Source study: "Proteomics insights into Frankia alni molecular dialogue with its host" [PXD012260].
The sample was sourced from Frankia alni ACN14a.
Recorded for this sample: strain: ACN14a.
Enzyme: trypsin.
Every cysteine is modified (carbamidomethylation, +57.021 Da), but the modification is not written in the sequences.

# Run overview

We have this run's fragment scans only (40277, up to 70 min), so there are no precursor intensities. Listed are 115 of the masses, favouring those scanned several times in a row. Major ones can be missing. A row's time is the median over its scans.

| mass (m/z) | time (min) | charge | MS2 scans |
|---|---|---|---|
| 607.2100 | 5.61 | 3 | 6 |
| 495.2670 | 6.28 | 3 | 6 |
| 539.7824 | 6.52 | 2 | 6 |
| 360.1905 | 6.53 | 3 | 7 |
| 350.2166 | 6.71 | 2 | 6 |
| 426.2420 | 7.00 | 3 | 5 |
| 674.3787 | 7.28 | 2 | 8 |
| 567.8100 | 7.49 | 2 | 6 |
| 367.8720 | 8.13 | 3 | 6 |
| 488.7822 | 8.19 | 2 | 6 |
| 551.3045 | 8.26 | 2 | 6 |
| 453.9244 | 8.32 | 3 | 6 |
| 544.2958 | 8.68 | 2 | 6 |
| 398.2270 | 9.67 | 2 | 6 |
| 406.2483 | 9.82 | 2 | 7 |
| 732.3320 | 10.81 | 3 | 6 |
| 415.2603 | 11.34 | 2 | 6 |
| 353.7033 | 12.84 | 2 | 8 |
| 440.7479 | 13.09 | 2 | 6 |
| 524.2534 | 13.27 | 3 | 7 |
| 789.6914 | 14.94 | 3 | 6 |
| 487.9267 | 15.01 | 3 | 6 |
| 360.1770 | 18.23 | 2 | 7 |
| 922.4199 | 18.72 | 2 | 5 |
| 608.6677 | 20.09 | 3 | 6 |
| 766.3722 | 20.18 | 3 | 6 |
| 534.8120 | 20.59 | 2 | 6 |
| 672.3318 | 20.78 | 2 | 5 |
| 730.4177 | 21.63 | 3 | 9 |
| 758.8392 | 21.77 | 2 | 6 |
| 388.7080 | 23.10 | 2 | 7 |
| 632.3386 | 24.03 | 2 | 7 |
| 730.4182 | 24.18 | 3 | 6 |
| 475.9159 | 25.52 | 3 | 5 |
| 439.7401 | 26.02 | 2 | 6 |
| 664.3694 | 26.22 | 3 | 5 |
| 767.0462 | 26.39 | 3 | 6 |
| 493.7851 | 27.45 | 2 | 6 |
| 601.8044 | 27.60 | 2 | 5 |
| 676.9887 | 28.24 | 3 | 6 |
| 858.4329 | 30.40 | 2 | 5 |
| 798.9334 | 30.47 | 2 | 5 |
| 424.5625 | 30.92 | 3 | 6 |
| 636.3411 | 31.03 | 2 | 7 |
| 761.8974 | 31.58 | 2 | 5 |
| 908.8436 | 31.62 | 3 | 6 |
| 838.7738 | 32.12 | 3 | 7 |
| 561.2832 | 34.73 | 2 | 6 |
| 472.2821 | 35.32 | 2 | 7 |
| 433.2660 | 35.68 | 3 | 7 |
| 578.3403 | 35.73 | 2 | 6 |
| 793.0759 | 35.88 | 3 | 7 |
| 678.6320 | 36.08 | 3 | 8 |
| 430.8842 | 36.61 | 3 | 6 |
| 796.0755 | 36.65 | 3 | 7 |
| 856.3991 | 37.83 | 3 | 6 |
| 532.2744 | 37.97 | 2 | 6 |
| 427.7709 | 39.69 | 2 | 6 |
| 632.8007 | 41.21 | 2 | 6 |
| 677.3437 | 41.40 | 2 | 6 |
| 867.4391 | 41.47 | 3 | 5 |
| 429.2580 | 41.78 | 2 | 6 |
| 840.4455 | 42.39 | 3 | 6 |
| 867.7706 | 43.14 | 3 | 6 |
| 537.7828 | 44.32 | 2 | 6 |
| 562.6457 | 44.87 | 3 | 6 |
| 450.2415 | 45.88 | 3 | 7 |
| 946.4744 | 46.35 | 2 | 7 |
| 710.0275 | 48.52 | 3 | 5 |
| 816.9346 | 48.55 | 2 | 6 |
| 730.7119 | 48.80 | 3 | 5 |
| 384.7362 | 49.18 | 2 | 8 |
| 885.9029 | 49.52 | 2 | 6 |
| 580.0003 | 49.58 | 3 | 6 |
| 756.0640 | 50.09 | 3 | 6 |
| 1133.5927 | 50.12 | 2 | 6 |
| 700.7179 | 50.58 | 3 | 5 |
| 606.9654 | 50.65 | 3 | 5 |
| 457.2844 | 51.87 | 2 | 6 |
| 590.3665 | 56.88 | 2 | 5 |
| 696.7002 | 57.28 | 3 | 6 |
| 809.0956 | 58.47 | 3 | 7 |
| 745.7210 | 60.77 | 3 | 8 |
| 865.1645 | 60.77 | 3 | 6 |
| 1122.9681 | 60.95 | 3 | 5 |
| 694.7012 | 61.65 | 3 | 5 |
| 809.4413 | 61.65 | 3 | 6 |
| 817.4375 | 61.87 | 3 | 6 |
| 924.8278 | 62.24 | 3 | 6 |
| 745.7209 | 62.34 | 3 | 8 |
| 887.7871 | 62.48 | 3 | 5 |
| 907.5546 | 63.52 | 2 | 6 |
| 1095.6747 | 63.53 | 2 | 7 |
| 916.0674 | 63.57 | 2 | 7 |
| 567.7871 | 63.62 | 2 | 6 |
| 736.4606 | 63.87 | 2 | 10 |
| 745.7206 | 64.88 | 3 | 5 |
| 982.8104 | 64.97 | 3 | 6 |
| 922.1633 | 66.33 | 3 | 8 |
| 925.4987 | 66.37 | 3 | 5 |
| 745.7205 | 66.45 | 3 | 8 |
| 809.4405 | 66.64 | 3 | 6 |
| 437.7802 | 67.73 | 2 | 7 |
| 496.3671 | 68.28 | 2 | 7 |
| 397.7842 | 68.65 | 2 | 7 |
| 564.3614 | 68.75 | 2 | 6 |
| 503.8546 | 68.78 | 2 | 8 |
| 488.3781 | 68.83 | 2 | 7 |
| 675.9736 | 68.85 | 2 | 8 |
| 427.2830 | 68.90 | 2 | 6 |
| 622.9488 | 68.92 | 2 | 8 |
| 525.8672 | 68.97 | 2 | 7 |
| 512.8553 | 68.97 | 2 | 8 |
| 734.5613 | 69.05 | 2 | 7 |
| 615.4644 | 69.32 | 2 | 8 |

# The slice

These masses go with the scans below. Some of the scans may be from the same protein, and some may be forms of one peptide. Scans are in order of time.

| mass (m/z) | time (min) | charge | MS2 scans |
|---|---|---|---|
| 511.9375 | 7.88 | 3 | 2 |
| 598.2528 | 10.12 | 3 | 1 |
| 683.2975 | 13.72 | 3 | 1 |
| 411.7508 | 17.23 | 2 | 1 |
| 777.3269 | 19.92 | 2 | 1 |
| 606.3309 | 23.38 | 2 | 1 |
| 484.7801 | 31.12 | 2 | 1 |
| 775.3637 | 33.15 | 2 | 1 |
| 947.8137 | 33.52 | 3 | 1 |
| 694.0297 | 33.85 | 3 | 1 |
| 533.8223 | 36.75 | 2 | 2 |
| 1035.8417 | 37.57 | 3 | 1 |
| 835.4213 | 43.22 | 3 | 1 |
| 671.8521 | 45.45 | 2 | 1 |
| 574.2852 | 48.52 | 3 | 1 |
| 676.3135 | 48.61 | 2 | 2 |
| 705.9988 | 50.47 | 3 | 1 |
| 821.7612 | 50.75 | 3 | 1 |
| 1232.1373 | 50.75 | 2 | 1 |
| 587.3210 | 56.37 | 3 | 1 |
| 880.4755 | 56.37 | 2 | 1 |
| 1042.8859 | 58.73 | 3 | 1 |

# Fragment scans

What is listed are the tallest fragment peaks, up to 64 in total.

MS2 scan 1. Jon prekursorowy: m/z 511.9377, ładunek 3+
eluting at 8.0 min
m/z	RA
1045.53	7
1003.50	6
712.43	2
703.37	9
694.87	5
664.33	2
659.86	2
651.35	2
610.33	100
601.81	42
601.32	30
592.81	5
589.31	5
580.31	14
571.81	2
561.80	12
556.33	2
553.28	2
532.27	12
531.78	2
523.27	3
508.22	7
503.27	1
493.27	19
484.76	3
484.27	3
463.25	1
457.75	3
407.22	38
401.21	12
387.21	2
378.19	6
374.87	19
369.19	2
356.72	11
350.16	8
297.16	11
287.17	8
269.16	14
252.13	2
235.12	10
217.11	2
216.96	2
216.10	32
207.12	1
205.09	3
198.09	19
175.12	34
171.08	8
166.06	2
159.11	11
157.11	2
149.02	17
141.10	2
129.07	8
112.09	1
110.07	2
Putative IDs: no confident match

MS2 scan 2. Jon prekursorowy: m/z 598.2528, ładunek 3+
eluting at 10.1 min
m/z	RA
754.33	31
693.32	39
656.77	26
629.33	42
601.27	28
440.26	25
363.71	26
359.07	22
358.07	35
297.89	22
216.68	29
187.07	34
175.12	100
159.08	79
Putative IDs:
- DAFEEHENQPHM(+15.99)HR (0.80)
- other (0.20)
Protein: ABM domain-containing protein (FRAAL1510, Q0RQK8), if the peptide is right
Fragment matches: a_2+ 159.08, y_1+ 175.12, b_2+ 187.07, y_9++ 601.27, y_5-CH4SO+ 629.33, y_10-H2O++ 656.77, y_5+ 693.32

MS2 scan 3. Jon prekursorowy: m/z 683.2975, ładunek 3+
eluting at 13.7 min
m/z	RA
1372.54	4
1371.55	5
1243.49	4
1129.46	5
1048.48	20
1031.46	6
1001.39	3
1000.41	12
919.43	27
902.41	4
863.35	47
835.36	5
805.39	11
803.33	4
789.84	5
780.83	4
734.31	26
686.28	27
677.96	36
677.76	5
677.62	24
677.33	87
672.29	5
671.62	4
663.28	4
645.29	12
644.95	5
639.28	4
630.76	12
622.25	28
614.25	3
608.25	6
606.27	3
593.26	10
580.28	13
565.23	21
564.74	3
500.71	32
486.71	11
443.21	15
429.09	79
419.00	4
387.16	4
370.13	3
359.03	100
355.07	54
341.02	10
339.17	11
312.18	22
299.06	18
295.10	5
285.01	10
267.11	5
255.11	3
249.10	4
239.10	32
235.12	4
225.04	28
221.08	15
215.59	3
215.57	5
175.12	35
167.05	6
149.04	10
Putative IDs:
- DRDAFEEHENQPHMHR (0.99)
Protein: ABM domain-containing protein (FRAAL1510, Q0RQK8)
Fragment matches: y_1+ 175.12, int EH-H2O 249.10, b_2-NH3+ 255.11, int EH 267.11, y_2+ 312.18, y_5++ 339.17, b_3-NH3+ 370.13, b_3+ 387.16, y_3+ 443.21, b_8++ 500.71, b_9++ 565.23, y_4+ 580.28, y_9++ 593.26, b_10++ 622.25, y_15+++ 644.95, y_15+++ 13C 645.29, y_5+ 677.33, precursor-NH3+++ 677.62, precursor-NH3+++ 13C 677.96, b_11++ 686.28, b_6+ 734.31, b_13++ 803.33, y_6+ 805.39, a_7+ 835.36, b_7+ 863.35, y_7-NH3+ 902.41, y_7+ 919.43, b_8+ 1000.41, y_8-NH3+ 1031.46, y_8+ 1048.48, b_9+ 1129.46, b_10+ 1243.49, b_11+ 1371.55

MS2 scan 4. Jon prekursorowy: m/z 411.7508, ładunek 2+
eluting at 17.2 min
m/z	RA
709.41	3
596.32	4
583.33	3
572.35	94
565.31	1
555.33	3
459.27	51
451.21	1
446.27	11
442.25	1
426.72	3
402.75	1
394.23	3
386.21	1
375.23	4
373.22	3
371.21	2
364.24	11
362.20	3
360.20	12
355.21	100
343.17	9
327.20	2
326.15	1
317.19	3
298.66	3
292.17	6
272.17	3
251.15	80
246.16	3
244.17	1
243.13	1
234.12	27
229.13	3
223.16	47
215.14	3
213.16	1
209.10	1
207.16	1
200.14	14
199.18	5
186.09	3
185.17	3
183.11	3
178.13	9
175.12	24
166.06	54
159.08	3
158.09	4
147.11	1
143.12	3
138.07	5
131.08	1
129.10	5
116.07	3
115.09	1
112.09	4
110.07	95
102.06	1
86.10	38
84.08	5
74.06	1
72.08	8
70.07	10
Putative IDs:
- IHLVNAR (0.99)
Protein: Tyrosine specific protein phosphatases domain-containing protein (FRAAL5664, Q0RE18)
Fragment matches: V immonium 72.08, L/I immonium 86.10, H immonium 110.07, R-NH3 immonium 112.09, y_1-NH3+ 158.09, y_1+ 175.12, int LV-CO 185.17, int NA 186.09, int LV 213.16, a_2+ 223.16, y_2-NH3+ 229.13, y_2+ 246.16, b_2+ 251.15, int LVN 327.20, y_3-NH3+ 343.17, y_6++ 355.21, y_3+ 360.20, b_3+ 364.24, precursor-H2O++ 402.75, y_4-NH3+ 442.25, y_4+ 459.27, y_5-NH3+ 555.33, y_5+ 572.35, y_6+ 709.41

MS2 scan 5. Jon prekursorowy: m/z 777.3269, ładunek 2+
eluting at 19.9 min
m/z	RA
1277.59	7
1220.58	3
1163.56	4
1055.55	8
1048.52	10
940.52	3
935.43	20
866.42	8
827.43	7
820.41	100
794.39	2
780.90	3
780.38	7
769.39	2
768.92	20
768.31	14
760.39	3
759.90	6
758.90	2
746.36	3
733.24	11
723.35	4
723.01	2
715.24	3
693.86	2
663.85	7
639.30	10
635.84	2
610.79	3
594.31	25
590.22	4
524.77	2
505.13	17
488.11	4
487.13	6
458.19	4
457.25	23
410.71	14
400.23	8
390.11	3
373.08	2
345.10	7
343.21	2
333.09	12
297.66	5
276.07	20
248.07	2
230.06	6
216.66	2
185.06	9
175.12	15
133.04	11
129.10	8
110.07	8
Putative IDs:
- CDGGDLDPEHGGPAR selected as M+1 (0.99)
Protein: Oxidoreductase molybdopterin-binding domain-containing protein (FRAAL4914, Q0RG34)
Fragment matches: H immonium 110.07, a_1+ 133.04, y_1+ 175.12, a_2+ 248.07, b_2+ 276.07, b_3+ 333.09, y_3+ 343.21, int DGGD 345.10, b_4+ 390.11, y_4+ 400.23, y_8++ 410.71, y_5+ 457.25, b_5-H2O+ 487.13, b_5+ 505.13, y_10++ 524.77, y_6+ 594.31, y_12++ 610.79, y_13++ 639.30, b_7-H2O+ 715.24, y_7+ 723.35, b_7+ 733.24, precursor-NH3++ 768.31, y_8+ 820.41, y_9+ 935.43, y_10+ 1048.52, y_11+ 1163.56, y_12+ 1220.58, y_13+ 1277.59

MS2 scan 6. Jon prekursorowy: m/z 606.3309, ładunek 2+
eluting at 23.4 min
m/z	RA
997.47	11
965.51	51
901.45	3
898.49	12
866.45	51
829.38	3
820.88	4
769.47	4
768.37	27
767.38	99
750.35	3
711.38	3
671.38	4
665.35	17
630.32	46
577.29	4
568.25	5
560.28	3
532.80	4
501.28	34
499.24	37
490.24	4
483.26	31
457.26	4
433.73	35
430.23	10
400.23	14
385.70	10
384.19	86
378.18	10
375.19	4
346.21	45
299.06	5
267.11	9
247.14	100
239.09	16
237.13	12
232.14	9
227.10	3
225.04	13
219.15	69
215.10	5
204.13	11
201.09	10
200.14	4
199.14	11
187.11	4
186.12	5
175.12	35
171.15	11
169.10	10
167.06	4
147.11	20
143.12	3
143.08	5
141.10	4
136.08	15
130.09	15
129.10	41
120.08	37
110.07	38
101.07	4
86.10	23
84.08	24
Putative IDs:
- FVVVHETGPAR (0.99)
Protein: Phosphoesterase (FRAAL0888, Q0RSB0)
Fragment matches: H immonium 110.07, F immonium 120.08, int PA-CO 141.10, int PA 169.10, int VV-CO 171.15, y_1+ 175.12, int VV 199.14, a_2+ 219.15, int VH 237.13, b_2+ 247.14, int HE 267.11, b_3+ 346.21, y_7-H2O++ 375.19, y_7++ 384.19, y_4+ 400.23, y_8++ 433.73, y_9++ 483.26, y_5+ 501.28, y_10++ 532.80, y_6+ 630.32, b_6+ 711.38, y_7-NH3+ 750.35, y_7+ 767.38, y_8+ 866.45, y_9+ 965.51

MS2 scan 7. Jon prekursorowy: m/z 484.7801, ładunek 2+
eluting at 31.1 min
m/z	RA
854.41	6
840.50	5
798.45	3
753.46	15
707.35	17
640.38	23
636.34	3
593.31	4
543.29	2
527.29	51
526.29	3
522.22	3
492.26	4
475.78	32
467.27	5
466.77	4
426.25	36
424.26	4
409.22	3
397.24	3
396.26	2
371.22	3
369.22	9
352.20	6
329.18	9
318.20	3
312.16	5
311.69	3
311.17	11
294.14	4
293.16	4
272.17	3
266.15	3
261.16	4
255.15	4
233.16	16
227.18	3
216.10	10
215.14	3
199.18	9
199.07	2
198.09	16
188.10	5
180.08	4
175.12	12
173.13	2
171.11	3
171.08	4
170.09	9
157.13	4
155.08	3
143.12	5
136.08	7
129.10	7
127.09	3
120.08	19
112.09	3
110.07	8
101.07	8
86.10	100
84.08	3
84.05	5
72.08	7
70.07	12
Putative IDs:
- QSLLTGPPR (0.99)
Protein: ABM domain-containing protein (FRAAL1510, Q0RQK8)
Fragment matches: P immonium 70.07, Q-NH3 immonium 84.05, L/I immonium 86.10, a_1+ 101.07, R-NH3 immonium 112.09, int GP-CO 127.09, int GP 155.08, y_1+ 175.12, a_2+ 188.10, b_2-H2O+ 198.09, b_2-NH3+ 199.07, int LL-CO 199.18, int LT 215.14, b_2+ 216.10, int LL 227.18, y_2-NH3+ 255.15, y_2+ 272.17, b_3-H2O+ 311.17, y_6-H2O++ 311.69, b_3-NH3+ 312.16, b_3+ 329.18, y_3-NH3+ 352.20, y_3+ 369.22, y_4-NH3+ 409.22, b_4-H2O+ 424.26, y_4+ 426.25, precursor-H2O++ 475.78, b_5-NH3+ 526.29, y_5+ 527.29, y_6+ 640.38, y_7+ 753.46, y_8+ 840.50

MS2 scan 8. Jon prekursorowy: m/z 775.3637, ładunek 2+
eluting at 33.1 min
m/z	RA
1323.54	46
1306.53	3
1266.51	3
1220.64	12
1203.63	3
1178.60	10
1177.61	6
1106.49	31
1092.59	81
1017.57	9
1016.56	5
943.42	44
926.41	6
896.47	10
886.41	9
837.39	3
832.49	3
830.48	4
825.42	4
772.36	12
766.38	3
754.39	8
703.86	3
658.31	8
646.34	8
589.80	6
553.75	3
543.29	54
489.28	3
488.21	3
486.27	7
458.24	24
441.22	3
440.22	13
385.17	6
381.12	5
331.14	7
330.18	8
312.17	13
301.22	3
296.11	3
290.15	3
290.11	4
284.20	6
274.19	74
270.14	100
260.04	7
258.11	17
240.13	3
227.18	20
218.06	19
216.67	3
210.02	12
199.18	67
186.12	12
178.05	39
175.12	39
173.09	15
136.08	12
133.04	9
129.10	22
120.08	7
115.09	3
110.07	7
Putative IDs:
- LIGCYGNNDGPDVR (0.90)
Protein: Phosphoesterase (FRAAL0888, Q0RSB0)
Fragment matches: C(cam) immonium 133.04, Y immonium 136.08, y_1+ 175.12, a_2+ 199.18, int GC 218.06, b_2+ 227.18, y_2+ 274.19, b_3+ 284.20, int IGC 331.14, int GCY 381.12, y_4+ 486.27, y_5+ 543.29, y_10++ 553.75, y_6+ 658.31, y_7+ 772.36, y_8+ 886.41, y_9+ 943.42, y_10+ 1106.49, y_11+ 1266.51, y_12+ 1323.54

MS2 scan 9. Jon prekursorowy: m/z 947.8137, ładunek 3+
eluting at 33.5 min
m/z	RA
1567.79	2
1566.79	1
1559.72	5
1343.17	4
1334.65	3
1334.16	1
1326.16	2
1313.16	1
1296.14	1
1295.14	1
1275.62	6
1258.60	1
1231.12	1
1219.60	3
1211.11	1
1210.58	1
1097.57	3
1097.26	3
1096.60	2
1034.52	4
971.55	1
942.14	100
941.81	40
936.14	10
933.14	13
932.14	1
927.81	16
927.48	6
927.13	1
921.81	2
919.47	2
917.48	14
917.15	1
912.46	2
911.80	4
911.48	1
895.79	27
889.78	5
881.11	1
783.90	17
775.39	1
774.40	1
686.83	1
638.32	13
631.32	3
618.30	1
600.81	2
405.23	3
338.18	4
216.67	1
Putative IDs:
- RPSYNRPTAPLTPDQLSCRPEVMR (0.90)
Protein: Tyrosine specific protein phosphatases domain-containing protein (FRAAL5664, Q0RE18)
Fragment matches: y_3+ 405.23, b_5+ 618.30, y_5+ 631.32, y_10++ 638.32, y_11-H2O++ 686.83, b_6+ 774.40, b_14-NH3++ 775.39, b_14++ 783.90, precursor-H2O+++ 941.81, precursor-NH3+++ 942.14, y_18++ 1034.52, b_21-NH3++ 1210.58, y_10-NH3+ 1258.60, y_10+ 1275.62, b_23++ 1334.16, y_23-NH3++ 1334.65, y_23++ 1343.17, b_14+ 1566.79, b_14+ 13C 1567.79

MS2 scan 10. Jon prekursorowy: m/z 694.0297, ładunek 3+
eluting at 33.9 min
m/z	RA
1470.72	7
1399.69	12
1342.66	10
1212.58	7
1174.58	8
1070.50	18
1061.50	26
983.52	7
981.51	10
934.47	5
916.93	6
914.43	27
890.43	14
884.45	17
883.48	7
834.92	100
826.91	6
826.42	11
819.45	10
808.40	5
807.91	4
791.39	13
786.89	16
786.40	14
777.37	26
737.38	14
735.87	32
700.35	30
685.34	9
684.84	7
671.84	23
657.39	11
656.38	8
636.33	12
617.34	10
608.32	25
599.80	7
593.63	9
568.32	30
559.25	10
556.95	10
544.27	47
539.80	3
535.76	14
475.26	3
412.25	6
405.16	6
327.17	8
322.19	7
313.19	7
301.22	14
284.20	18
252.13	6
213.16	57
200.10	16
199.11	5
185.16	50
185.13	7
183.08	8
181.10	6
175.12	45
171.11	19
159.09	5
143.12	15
Putative IDs:
- VLAQPTAGPALFHCAAGKDR (0.99)
Protein: Tyrosine specific protein phosphatases domain-containing protein (FRAAL5664, Q0RE18)
Fragment matches: int PT-CO 171.11, y_1+ 175.12, int PT-H2O 181.10, int LA 185.13, a_2+ 185.16, int PT 199.11, int AQ 200.10, b_2+ 213.16, b_3+ 284.20, int LAQ 313.19, int QPT 327.17, b_4+ 412.25, y_4+ 475.26, y_6+ 617.34, y_12++ 671.84, y_13++ 700.35, y_14++ 735.87, y_7+ 777.37, y_15++ 786.40, y_15++ 13C 786.89, y_16++ 834.92, y_17-NH3++ 890.43, y_8+ 914.43, y_18++ 934.47, y_9+ 1061.50, y_10+ 1174.58, y_12+ 1342.66, y_13+ 1399.69, y_14+ 1470.72
Probable co-eluting peptide: EALKGGRVDAVVFTSSSTVR, charge 3, m/z 693.71; its peaks: y_6+ 636.33, y_7+ 737.38, y_8+ 884.45, y_9+ 983.52

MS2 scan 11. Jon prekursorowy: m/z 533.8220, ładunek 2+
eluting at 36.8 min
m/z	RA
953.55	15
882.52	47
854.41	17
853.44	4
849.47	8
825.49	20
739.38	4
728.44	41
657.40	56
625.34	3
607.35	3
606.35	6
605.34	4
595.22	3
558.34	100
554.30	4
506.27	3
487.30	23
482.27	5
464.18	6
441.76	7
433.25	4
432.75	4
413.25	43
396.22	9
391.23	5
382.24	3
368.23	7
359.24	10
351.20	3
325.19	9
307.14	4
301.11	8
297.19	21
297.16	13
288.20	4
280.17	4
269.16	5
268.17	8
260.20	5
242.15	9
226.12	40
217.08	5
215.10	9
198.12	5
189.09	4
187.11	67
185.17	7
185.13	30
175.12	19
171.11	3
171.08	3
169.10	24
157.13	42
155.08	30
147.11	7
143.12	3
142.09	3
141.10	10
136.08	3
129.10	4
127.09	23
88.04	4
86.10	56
Putative IDs:
- LAGPAVAQALR (0.99)
Protein: Tyrosine specific protein phosphatases domain-containing protein (FRAAL5664, Q0RE18)
Fragment matches: L/I immonium 86.10, int GP-CO 127.09, int PA-CO 141.10, int AV-CO 143.12, int GP 155.08, a_2+ 157.13, int PA 169.10, int AV 171.11, y_1+ 175.12, b_2+ 185.13, int AGP 226.12, b_3+ 242.15, int PAV 268.17, y_2+ 288.20, int AGPA 297.16, int GPAV 325.19, y_3+ 359.24, y_8++ 413.25, y_9-NH3++ 433.25, y_9++ 441.76, y_4+ 487.30, y_5+ 558.34, y_6+ 657.40, y_7+ 728.44, y_8+ 825.49, y_9+ 882.52, y_10+ 953.55

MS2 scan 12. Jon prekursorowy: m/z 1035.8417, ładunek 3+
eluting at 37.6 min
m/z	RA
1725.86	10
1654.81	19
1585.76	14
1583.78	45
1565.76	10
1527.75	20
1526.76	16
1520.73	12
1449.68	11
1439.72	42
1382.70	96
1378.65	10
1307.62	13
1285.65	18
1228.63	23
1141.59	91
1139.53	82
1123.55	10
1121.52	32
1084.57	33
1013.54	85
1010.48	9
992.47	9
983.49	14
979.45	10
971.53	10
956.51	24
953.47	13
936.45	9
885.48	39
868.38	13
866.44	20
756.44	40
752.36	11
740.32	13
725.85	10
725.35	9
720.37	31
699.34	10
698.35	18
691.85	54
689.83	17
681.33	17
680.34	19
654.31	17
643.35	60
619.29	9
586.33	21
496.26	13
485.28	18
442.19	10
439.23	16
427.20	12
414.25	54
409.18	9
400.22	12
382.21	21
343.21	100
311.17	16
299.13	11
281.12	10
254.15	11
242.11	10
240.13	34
Putative IDs: none found

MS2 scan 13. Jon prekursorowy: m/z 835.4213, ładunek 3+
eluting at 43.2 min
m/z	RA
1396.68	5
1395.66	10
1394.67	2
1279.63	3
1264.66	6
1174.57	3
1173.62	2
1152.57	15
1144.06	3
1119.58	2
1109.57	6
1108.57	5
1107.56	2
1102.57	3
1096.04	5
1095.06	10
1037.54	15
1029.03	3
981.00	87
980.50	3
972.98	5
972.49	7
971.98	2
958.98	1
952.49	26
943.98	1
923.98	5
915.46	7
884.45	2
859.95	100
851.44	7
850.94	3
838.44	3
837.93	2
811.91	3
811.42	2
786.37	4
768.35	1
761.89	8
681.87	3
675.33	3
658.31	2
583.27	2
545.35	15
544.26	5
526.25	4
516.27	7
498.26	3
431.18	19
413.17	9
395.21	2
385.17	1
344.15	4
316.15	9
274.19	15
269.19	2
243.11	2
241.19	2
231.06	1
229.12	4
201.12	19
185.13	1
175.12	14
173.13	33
Putative IDs:
- SLDDLGGQPVCTAAGTTTVDTLRR (0.99)
Protein: ABC transporter glutamine-binding protein GlnH (FRAAL3893, Q0RIX9)
Fragment matches: a_2+ 173.13, y_1+ 175.12, b_2+ 201.12, int LD 229.12, int DD 231.06, int GGQ 243.11, b_3+ 316.15, int LDD 344.15, b_4-H2O+ 413.17, b_4+ 431.18, a_5+ 516.27, b_5-H2O+ 526.25, b_5+ 544.26, y_4+ 545.35, b_6-H2O+ 583.27, y_13++ 681.87, y_14++ 761.89, b_8-H2O+ 768.35, b_8+ 786.37, y_15++ 811.42, y_16-H2O++ 850.94, y_16-NH3++ 851.44, y_16++ 859.95, y_17-NH3++ 915.46, y_17++ 923.98, y_18-NH3++ 943.98, y_18++ 952.49, y_19-H2O++ 971.98, y_19-NH3++ 972.49, y_19++ 981.00, y_20-NH3++ 1029.03, y_20++ 1037.54, y_21++ 1095.06, y_22-NH3++ 1144.06, y_22++ 1152.57, y_11-NH3+ 1173.62

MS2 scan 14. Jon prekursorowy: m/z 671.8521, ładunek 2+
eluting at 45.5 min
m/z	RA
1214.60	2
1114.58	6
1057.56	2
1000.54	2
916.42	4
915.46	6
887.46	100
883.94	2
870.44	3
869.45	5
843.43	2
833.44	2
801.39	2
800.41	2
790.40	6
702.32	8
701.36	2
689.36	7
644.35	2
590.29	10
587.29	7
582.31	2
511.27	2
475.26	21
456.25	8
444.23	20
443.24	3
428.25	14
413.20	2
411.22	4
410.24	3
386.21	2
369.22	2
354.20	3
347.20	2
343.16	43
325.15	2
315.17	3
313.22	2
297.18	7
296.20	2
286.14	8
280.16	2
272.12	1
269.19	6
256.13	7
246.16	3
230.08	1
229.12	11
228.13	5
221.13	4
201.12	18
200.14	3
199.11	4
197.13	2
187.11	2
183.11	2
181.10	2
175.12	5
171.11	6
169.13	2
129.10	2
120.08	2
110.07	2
Putative IDs:
- DLGGLPTVDGAATR (0.99)
Protein: Tyrosine specific protein phosphatases domain-containing protein (FRAAL5664, Q0RE18)
Fragment matches: int LG 171.11, y_1+ 175.12, int PT-H2O 181.10, int PT 199.11, a_2+ 201.12, int LGG 228.13, b_2+ 229.12, int VDG 272.12, b_3+ 286.14, a_4+ 315.17, b_4-H2O+ 325.15, b_4+ 343.16, y_3+ 347.20, int GLPT 369.22, int PTVD 413.20, a_5+ 428.25, y_9++ 444.23, b_5+ 456.25, y_5+ 475.26, y_6+ 590.29, y_7+ 689.36, y_8+ 790.40, y_9-H2O+ 869.45, y_9-NH3+ 870.44, y_9+ 887.46, y_10+ 1000.54, y_11+ 1057.56, y_12+ 1114.58

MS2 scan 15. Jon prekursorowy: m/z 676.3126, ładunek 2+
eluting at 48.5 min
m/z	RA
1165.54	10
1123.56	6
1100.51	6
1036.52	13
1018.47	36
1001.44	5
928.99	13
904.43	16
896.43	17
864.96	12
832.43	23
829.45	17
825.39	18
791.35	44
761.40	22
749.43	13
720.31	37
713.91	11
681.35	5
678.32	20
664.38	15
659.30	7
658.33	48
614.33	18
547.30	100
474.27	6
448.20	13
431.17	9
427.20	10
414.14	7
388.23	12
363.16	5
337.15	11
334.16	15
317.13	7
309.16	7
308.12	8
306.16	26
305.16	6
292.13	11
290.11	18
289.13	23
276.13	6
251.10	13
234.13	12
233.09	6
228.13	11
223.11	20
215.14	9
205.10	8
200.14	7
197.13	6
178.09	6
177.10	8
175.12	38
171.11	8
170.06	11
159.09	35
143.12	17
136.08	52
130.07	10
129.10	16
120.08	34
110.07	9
Putative IDs:
- WFNLAGCDNVR (0.99)
Protein: Tyrosine specific protein phosphatases domain-containing protein (FRAAL5664, Q0RE18)
Fragment matches: F immonium 120.08, W immonium 159.09, y_1+ 175.12, a_2+ 306.16, b_2+ 334.16, y_3+ 388.23, b_3-NH3+ 431.17, b_3+ 448.20, y_6+ 720.31, y_7+ 791.35, y_8+ 904.43, y_9-NH3+ 1001.44, y_9+ 1018.47, y_10+ 1165.54

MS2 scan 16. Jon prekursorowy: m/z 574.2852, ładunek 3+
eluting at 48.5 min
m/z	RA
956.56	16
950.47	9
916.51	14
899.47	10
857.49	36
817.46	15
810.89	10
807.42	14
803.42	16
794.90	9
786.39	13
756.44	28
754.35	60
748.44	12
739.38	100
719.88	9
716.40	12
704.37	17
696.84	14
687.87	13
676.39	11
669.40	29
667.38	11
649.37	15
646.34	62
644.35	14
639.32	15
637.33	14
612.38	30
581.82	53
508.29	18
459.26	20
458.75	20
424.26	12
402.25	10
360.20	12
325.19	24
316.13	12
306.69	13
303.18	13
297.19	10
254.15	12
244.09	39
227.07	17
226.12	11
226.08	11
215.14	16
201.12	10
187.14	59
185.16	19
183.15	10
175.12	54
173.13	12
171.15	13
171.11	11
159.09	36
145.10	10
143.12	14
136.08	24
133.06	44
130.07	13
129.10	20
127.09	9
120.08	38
Putative IDs:
- DQWEFVITNEAGRR (0.99)
Protein: Oxidoreductase molybdopterin-binding domain-containing protein (FRAAL4914, Q0RG34)
Fragment matches: F immonium 120.08, W immonium 159.09, y_1+ 175.12, b_2-H2O+ 226.08, b_2-NH3+ 227.07, b_2+ 244.09, y_8++ 458.75, y_9++ 508.29, y_10++ 581.82, y_11-H2O++ 637.33, y_11++ 646.34, y_12++ 739.38, y_7-NH3+ 786.39, y_13-NH3++ 794.90, y_8-NH3+ 899.47
Probable co-eluting peptide: LGTAPGAVVVTSGPLVAGR, charge 3, m/z 574.67; its peaks: b_2+ 171.11, y_3+ 303.18, y_4+ 402.25, y_6+ 612.38, b_8+ 667.38, y_7+ 669.40, y_8+ 756.44, y_9+ 857.49, y_10+ 956.56

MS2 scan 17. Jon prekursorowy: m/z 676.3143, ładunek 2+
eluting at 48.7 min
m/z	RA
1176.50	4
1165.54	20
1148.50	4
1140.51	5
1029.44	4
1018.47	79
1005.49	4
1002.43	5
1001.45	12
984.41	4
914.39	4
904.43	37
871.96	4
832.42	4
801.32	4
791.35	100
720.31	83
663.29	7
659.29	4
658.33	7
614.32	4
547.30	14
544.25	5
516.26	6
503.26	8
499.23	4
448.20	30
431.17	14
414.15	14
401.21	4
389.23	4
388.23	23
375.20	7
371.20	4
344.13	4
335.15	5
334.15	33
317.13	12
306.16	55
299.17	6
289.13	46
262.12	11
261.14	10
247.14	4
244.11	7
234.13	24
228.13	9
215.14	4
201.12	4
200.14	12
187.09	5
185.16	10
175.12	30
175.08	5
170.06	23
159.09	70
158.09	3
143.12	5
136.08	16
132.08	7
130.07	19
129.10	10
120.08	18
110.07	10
The same precursor as scan 15 and at about the same time. The peaks in common include scan 15's b_3+, y_1+, y_3+, y_6+, y_7+, y_8+, y_9+ and y_10+.
Putative IDs:
- WFNLAGCDNVR (0.99)
Protein: Tyrosine specific protein phosphatases domain-containing protein (FRAAL5664, Q0RE18)
Fragment matches: F immonium 120.08, y_1-NH3+ 158.09, W immonium 159.09, y_1+ 175.12, int NL-CO 200.14, int NL 228.13, int FN 262.12, int NLA 299.17, a_2+ 306.16, b_2+ 334.15, int FNL 375.20, y_3+ 388.23, b_3-NH3+ 431.17, b_3+ 448.20, y_4+ 503.26, y_5+ 663.29, y_6+ 720.31, y_7+ 791.35, y_8+ 904.43, y_9-NH3+ 1001.45, y_9+ 1018.47, y_10+ 1165.54

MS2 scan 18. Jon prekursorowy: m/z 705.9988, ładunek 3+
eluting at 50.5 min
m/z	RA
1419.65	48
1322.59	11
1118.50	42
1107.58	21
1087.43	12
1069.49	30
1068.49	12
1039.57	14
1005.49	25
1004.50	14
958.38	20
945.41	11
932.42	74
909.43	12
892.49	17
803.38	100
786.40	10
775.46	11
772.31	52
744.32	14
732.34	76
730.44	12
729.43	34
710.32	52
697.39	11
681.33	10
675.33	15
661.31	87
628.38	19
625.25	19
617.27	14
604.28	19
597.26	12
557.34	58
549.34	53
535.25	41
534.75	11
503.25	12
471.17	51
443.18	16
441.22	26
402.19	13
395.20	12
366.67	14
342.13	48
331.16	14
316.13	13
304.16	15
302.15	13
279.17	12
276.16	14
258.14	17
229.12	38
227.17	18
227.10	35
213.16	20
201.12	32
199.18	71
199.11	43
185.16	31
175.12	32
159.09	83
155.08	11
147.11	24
Putative IDs:
- LLPEDEPGFWEAAGYHER (0.99)
Protein: Oxidoreductase molybdopterin-binding domain-containing protein (FRAAL4914, Q0RG34)
Fragment matches: int PG 155.08, W immonium 159.09, y_1+ 175.12, int PE-CO 199.11, a_2+ 199.18, int PE 227.10, b_2+ 227.17, int PGF 302.15, y_2+ 304.16, int WE 316.13, y_5++ 331.16, int PED 342.13, y_6++ 366.67, y_7++ 402.19, y_3+ 441.22, int PEDE 471.17, y_4+ 604.28, int PGFWE 617.27, int PEDEPG 625.25, y_5+ 661.31, y_12++ 710.32, y_6+ 732.34, y_7+ 803.38, y_8+ 932.42, y_16++ 945.41, y_9+ 1118.50, y_11+ 1322.59, y_12+ 1419.65

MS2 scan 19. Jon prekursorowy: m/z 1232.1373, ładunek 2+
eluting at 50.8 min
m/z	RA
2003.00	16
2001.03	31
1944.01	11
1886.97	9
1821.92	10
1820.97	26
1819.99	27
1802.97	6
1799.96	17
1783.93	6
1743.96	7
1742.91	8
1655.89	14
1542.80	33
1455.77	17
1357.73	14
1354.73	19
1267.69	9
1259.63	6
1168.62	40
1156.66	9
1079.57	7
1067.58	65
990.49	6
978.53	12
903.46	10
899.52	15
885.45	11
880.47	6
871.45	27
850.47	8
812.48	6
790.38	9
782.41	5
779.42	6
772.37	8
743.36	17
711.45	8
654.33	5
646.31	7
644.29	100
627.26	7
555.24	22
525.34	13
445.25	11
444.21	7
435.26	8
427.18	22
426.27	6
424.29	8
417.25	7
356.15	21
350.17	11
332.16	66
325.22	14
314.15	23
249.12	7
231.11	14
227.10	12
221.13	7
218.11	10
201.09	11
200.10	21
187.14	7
Putative IDs:
- FTTIGGSGSLSTSVTPVKVPEEAQA (0.99)
Protein: Ammonium transporter (amtB, Q0RS93)
Fragment matches: y_2-H2O+ 200.10, y_2-NH3+ 201.09, y_2+ 218.11, a_2+ 221.13, int PE 227.10, b_2-H2O+ 231.11, b_2+ 249.12, int PVK 325.22, b_3-H2O+ 332.16, b_3+ 350.17, int PEE 356.15, int PVKV 424.29, int TPVK 426.27, int PEEA 427.18, b_4-H2O+ 445.25, int PEEAQ 555.24, y_6-NH3+ 627.26, y_6+ 644.29, b_7-H2O+ 646.31, y_7+ 743.36, b_9-H2O+ 790.38, y_8+ 871.45, b_10-H2O+ 903.46, b_11-H2O+ 990.49, y_10+ 1067.58, y_11+ 1168.62, y_12+ 1267.69, y_13+ 1354.73, y_14+ 1455.77, y_15+ 1542.80, y_16+ 1655.89, y_17+ 1742.91, y_18+ 1799.96, b_19-NH3+ 1802.97, b_19+ 1819.99, y_19+ 1886.97, y_20+ 1944.01, y_21+ 2001.03

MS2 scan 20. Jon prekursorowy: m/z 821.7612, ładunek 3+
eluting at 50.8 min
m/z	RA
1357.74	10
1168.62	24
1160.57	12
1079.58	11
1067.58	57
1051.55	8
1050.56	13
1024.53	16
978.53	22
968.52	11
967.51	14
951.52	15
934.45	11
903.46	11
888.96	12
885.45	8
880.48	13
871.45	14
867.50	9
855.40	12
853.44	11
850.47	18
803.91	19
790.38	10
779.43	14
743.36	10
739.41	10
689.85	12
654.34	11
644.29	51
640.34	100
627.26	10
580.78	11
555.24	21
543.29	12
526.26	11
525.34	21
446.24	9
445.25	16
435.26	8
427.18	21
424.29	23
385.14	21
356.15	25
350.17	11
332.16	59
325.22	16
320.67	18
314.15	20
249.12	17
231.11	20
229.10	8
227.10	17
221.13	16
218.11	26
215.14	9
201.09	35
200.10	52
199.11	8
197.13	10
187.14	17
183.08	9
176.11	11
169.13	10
The same neutral mass as scan 19, in a different charge state and at about the same time. The peaks in common include that scan's b_2+, b_3+, y_2+, y_6+, y_7+, y_8+, y_10+ and y_11+.
Putative IDs:
- FTTIGGSGSLSTSVTPVKVPEEAQA (0.90)
Protein: Ammonium transporter (amtB, Q0RS93)
Fragment matches: y_2-H2O+ 200.10, y_2-NH3+ 201.09, y_2+ 218.11, a_2+ 221.13, b_2-H2O+ 231.11, b_2+ 249.12, int PVK 325.22, b_3-H2O+ 332.16, b_3+ 350.17, int PEE 356.15, int PVKV 424.29, int PEEA 427.18, b_4-H2O+ 445.25, int PEEAQ 555.24, y_6-NH3+ 627.26, y_6+ 644.29, y_7+ 743.36, b_9-H2O+ 790.38, y_8-H2O+ 853.44, y_8+ 871.45, b_10-H2O+ 903.46, y_10-NH3+ 1050.56, y_10+ 1067.58, y_11+ 1168.62

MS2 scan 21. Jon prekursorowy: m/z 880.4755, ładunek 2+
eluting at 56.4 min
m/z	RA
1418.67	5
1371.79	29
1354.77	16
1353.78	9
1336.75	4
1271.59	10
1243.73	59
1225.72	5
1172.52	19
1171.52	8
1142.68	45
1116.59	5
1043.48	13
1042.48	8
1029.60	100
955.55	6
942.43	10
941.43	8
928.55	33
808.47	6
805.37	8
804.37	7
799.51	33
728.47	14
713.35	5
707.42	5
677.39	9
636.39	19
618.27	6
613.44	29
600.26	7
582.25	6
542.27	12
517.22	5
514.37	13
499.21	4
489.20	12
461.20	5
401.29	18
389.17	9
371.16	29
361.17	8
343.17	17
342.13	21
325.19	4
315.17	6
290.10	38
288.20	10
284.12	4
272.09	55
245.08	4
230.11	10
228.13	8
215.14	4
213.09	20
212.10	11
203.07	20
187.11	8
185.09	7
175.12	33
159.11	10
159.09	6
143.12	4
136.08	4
Putative IDs:
- SDSVQTLTEADVILLR (0.99)
Protein: Tyrosine specific protein phosphatases domain-containing protein (FRAAL5664, Q0RE18)
Fragment matches: int SV-CO 159.11, y_1+ 175.12, int SV 187.11, b_2+ 203.07, int QT-H2O 212.10, int TL 215.14, int VQ 228.13, int QT 230.11, b_3-H2O+ 272.09, y_2+ 288.20, b_3+ 290.10, int SVQ 315.17, a_4+ 361.17, b_4-H2O+ 371.16, b_4+ 389.17, y_3+ 401.29, b_5-H2O+ 499.21, y_4+ 514.37, b_5+ 517.22, b_6-H2O+ 600.26, y_5+ 613.44, b_6+ 618.27, y_12-H2O++ 677.39, b_7-H2O+ 713.35, y_6+ 728.47, y_7+ 799.51, y_8+ 928.55, y_9+ 1029.60, y_10+ 1142.68, y_11-H2O+ 1225.72, y_11+ 1243.73, y_12-H2O+ 1353.78, y_12-NH3+ 1354.77, y_12+ 1371.79

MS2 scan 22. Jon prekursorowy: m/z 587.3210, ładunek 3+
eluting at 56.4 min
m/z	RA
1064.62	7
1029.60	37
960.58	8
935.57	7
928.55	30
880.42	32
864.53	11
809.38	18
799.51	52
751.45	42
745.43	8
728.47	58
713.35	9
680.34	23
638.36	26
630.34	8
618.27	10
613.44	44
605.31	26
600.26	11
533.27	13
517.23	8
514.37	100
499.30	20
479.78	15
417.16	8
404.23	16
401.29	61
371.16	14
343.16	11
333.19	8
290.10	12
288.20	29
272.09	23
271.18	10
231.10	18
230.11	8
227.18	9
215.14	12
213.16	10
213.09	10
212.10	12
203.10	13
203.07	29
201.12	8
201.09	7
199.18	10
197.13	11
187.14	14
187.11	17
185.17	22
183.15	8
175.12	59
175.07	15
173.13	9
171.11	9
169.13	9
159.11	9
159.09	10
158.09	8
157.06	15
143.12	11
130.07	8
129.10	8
The same neutral mass as scan 21, at another charge and at about the same time. Shared peaks include scan 21's y_2+, y_3+, y_4+, y_5+, y_6+, y_7+, y_8+ and y_9+.
Putative IDs:
- SDSVQTLTEADVILLR (0.99)
Protein: Tyrosine specific protein phosphatases domain-containing protein (FRAAL5664, Q0RE18)
Fragment matches: y_1-NH3+ 158.09, int SV-CO 159.11, a_2+ 175.07, y_1+ 175.12, int VI-CO 185.17, int SV 187.11, int TL-CO 187.14, int TL-H2O 197.13, int IL-CO 199.18, int EA 201.09, b_2+ 203.07, int TE-CO 203.10, int QT-H2O 212.10, int TE-H2O 213.09, int VI 213.16, int TL 215.14, int IL 227.18, int QT 230.11, int TE 231.10, y_2-NH3+ 271.18, b_3-H2O+ 272.09, y_2+ 288.20, b_3+ 290.10, b_4-H2O+ 371.16, y_3+ 401.29, int TEAD 417.16, y_4+ 514.37, b_5+ 517.23, b_6-H2O+ 600.26, y_5+ 613.44, b_6+ 618.27, b_7-H2O+ 713.35, y_6+ 728.47, y_7+ 799.51, y_8+ 928.55, y_9+ 1029.60

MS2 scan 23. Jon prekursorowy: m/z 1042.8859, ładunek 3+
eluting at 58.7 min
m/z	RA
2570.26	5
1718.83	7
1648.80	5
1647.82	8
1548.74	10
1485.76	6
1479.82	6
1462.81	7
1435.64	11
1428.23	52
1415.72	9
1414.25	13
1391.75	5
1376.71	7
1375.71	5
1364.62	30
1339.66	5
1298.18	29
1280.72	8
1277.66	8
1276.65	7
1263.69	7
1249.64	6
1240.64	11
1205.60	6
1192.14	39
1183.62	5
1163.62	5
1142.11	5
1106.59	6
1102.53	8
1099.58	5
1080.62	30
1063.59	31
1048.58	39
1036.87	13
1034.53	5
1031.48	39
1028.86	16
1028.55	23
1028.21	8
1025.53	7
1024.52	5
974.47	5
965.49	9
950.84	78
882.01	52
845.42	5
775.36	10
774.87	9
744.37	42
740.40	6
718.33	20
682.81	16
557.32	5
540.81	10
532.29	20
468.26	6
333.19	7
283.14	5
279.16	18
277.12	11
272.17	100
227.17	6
Putative IDs:
- FEVRPDTADAFDALVAQTVPLIAEREPR (0.90)
Protein: ABM domain-containing protein (FRAAL1510, Q0RQK8)
Fragment matches: int LI 227.17, y_2+ 272.17, b_2+ 277.12, y_4++ 279.16, int VRPD 468.26, b_4+ 532.29, y_9++ 540.81, y_4+ 557.32, b_12++ 682.81, b_13++ 718.33, b_6+ 744.37, b_14++ 774.87, b_14++ 13C 775.36, b_7+ 845.42, y_16++ 882.01, y_26+++ 950.84, b_18++ 974.47, b_9+ 1031.48, precursor-H2O+++ 1036.87, y_19++ 1048.58, y_9-NH3+ 1063.59, y_9+ 1080.62, b_10+ 1102.53, y_22-NH3++ 1183.62, y_22++ 1192.14, y_23-H2O++ 1240.64, y_23++ 1249.64, y_11-NH3+ 1263.69, b_24-H2O++ 1276.65, y_11+ 1280.72, y_24++ 1298.18, b_12+ 1364.62, y_12-NH3+ 1391.75, b_26++ 1428.23, b_13+ 1435.64, y_13-NH3+ 1462.81, y_13+ 1479.82, b_14+ 1548.74, b_15+ 1647.82, b_16+ 1718.83

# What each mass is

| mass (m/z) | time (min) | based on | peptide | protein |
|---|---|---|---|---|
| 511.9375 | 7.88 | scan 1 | not assigned | - |
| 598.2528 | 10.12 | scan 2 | DAFEEHENQPHM(+15.99)HR (uncertain) | ABM domain-containing protein (Q0RQK8), if the peptide is right |
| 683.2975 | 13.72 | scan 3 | DRDAFEEHENQPHMHR | ABM domain-containing protein (Q0RQK8) |
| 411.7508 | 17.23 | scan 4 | IHLVNAR | Tyrosine specific protein phosphatases domain-containing protein (Q0RE18) |
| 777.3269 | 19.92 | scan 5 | CDGGDLDPEHGGPAR selected as M+1 | Oxidoreductase molybdopterin-binding domain-containing protein (Q0RG34) |
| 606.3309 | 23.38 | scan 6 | FVVVHETGPAR | Phosphoesterase (Q0RSB0) |
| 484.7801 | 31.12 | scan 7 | QSLLTGPPR | ABM domain-containing protein (Q0RQK8) |
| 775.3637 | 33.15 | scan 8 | LIGCYGNNDGPDVR | Phosphoesterase (Q0RSB0) |
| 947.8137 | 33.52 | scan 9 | RPSYNRPTAPLTPDQLSCRPEVMR | Tyrosine specific protein phosphatases domain-containing protein (Q0RE18) |
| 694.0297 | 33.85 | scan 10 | VLAQPTAGPALFHCAAGKDR | Tyrosine specific protein phosphatases domain-containing protein (Q0RE18) |
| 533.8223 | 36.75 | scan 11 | LAGPAVAQALR | Tyrosine specific protein phosphatases domain-containing protein (Q0RE18) |
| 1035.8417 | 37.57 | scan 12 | not assigned | - |
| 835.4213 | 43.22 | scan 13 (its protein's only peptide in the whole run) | SLDDLGGQPVCTAAGTTTVDTLRR | ABC transporter glutamine-binding protein GlnH (Q0RIX9) (rests on one peptide) |
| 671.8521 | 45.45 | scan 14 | DLGGLPTVDGAATR | Tyrosine specific protein phosphatases domain-containing protein (Q0RE18) |
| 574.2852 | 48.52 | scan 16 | DQWEFVITNEAGRR | Oxidoreductase molybdopterin-binding domain-containing protein (Q0RG34) |
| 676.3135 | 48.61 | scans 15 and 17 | WFNLAGCDNVR | Tyrosine specific protein phosphatases domain-containing protein (Q0RE18) |
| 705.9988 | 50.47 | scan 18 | LLPEDEPGFWEAAGYHER | Oxidoreductase molybdopterin-binding domain-containing protein (Q0RG34) |
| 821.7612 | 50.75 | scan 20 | FTTIGGSGSLSTSVTPVKVPEEAQA | amtB |
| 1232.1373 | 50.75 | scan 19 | FTTIGGSGSLSTSVTPVKVPEEAQA | amtB |
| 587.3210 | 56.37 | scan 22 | SDSVQTLTEADVILLR | Tyrosine specific protein phosphatases domain-containing protein (Q0RE18) |
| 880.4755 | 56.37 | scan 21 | SDSVQTLTEADVILLR | Tyrosine specific protein phosphatases domain-containing protein (Q0RE18) |
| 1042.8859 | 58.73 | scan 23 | FEVRPDTADAFDALVAQTVPLIAEREPR | ABM domain-containing protein (Q0RQK8) |

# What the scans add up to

- Scans 3, 7 and 23: 3 peptides of ABM domain-containing protein (FRAAL1510, Q0RQK8). These scans cover residues 8-35, 59-74 and 80-88 of its 106 residues. Scan 2 may belong here too.
- Scans 4, 9, 10, 11, 14, 15, 17, 21 and 22: 7 peptides of Tyrosine specific protein phosphatases domain-containing protein (FRAAL5664, Q0RE18). These scans cover residues 4-28, 35-50, 122-152, 182-188 and 192-215 of its 251 residues.
- Scans 5, 16 and 18: 3 peptides of Oxidoreductase molybdopterin-binding domain-containing protein (FRAAL4914, Q0RG34). These scans cover residues 46-59, 139-153 and 173-190 of its 202 residues.
- Scans 6 and 8: 2 peptides of Phosphoesterase (FRAAL0888, Q0RSB0). These scans cover residues 50-63 and 79-89 of its 189 residues.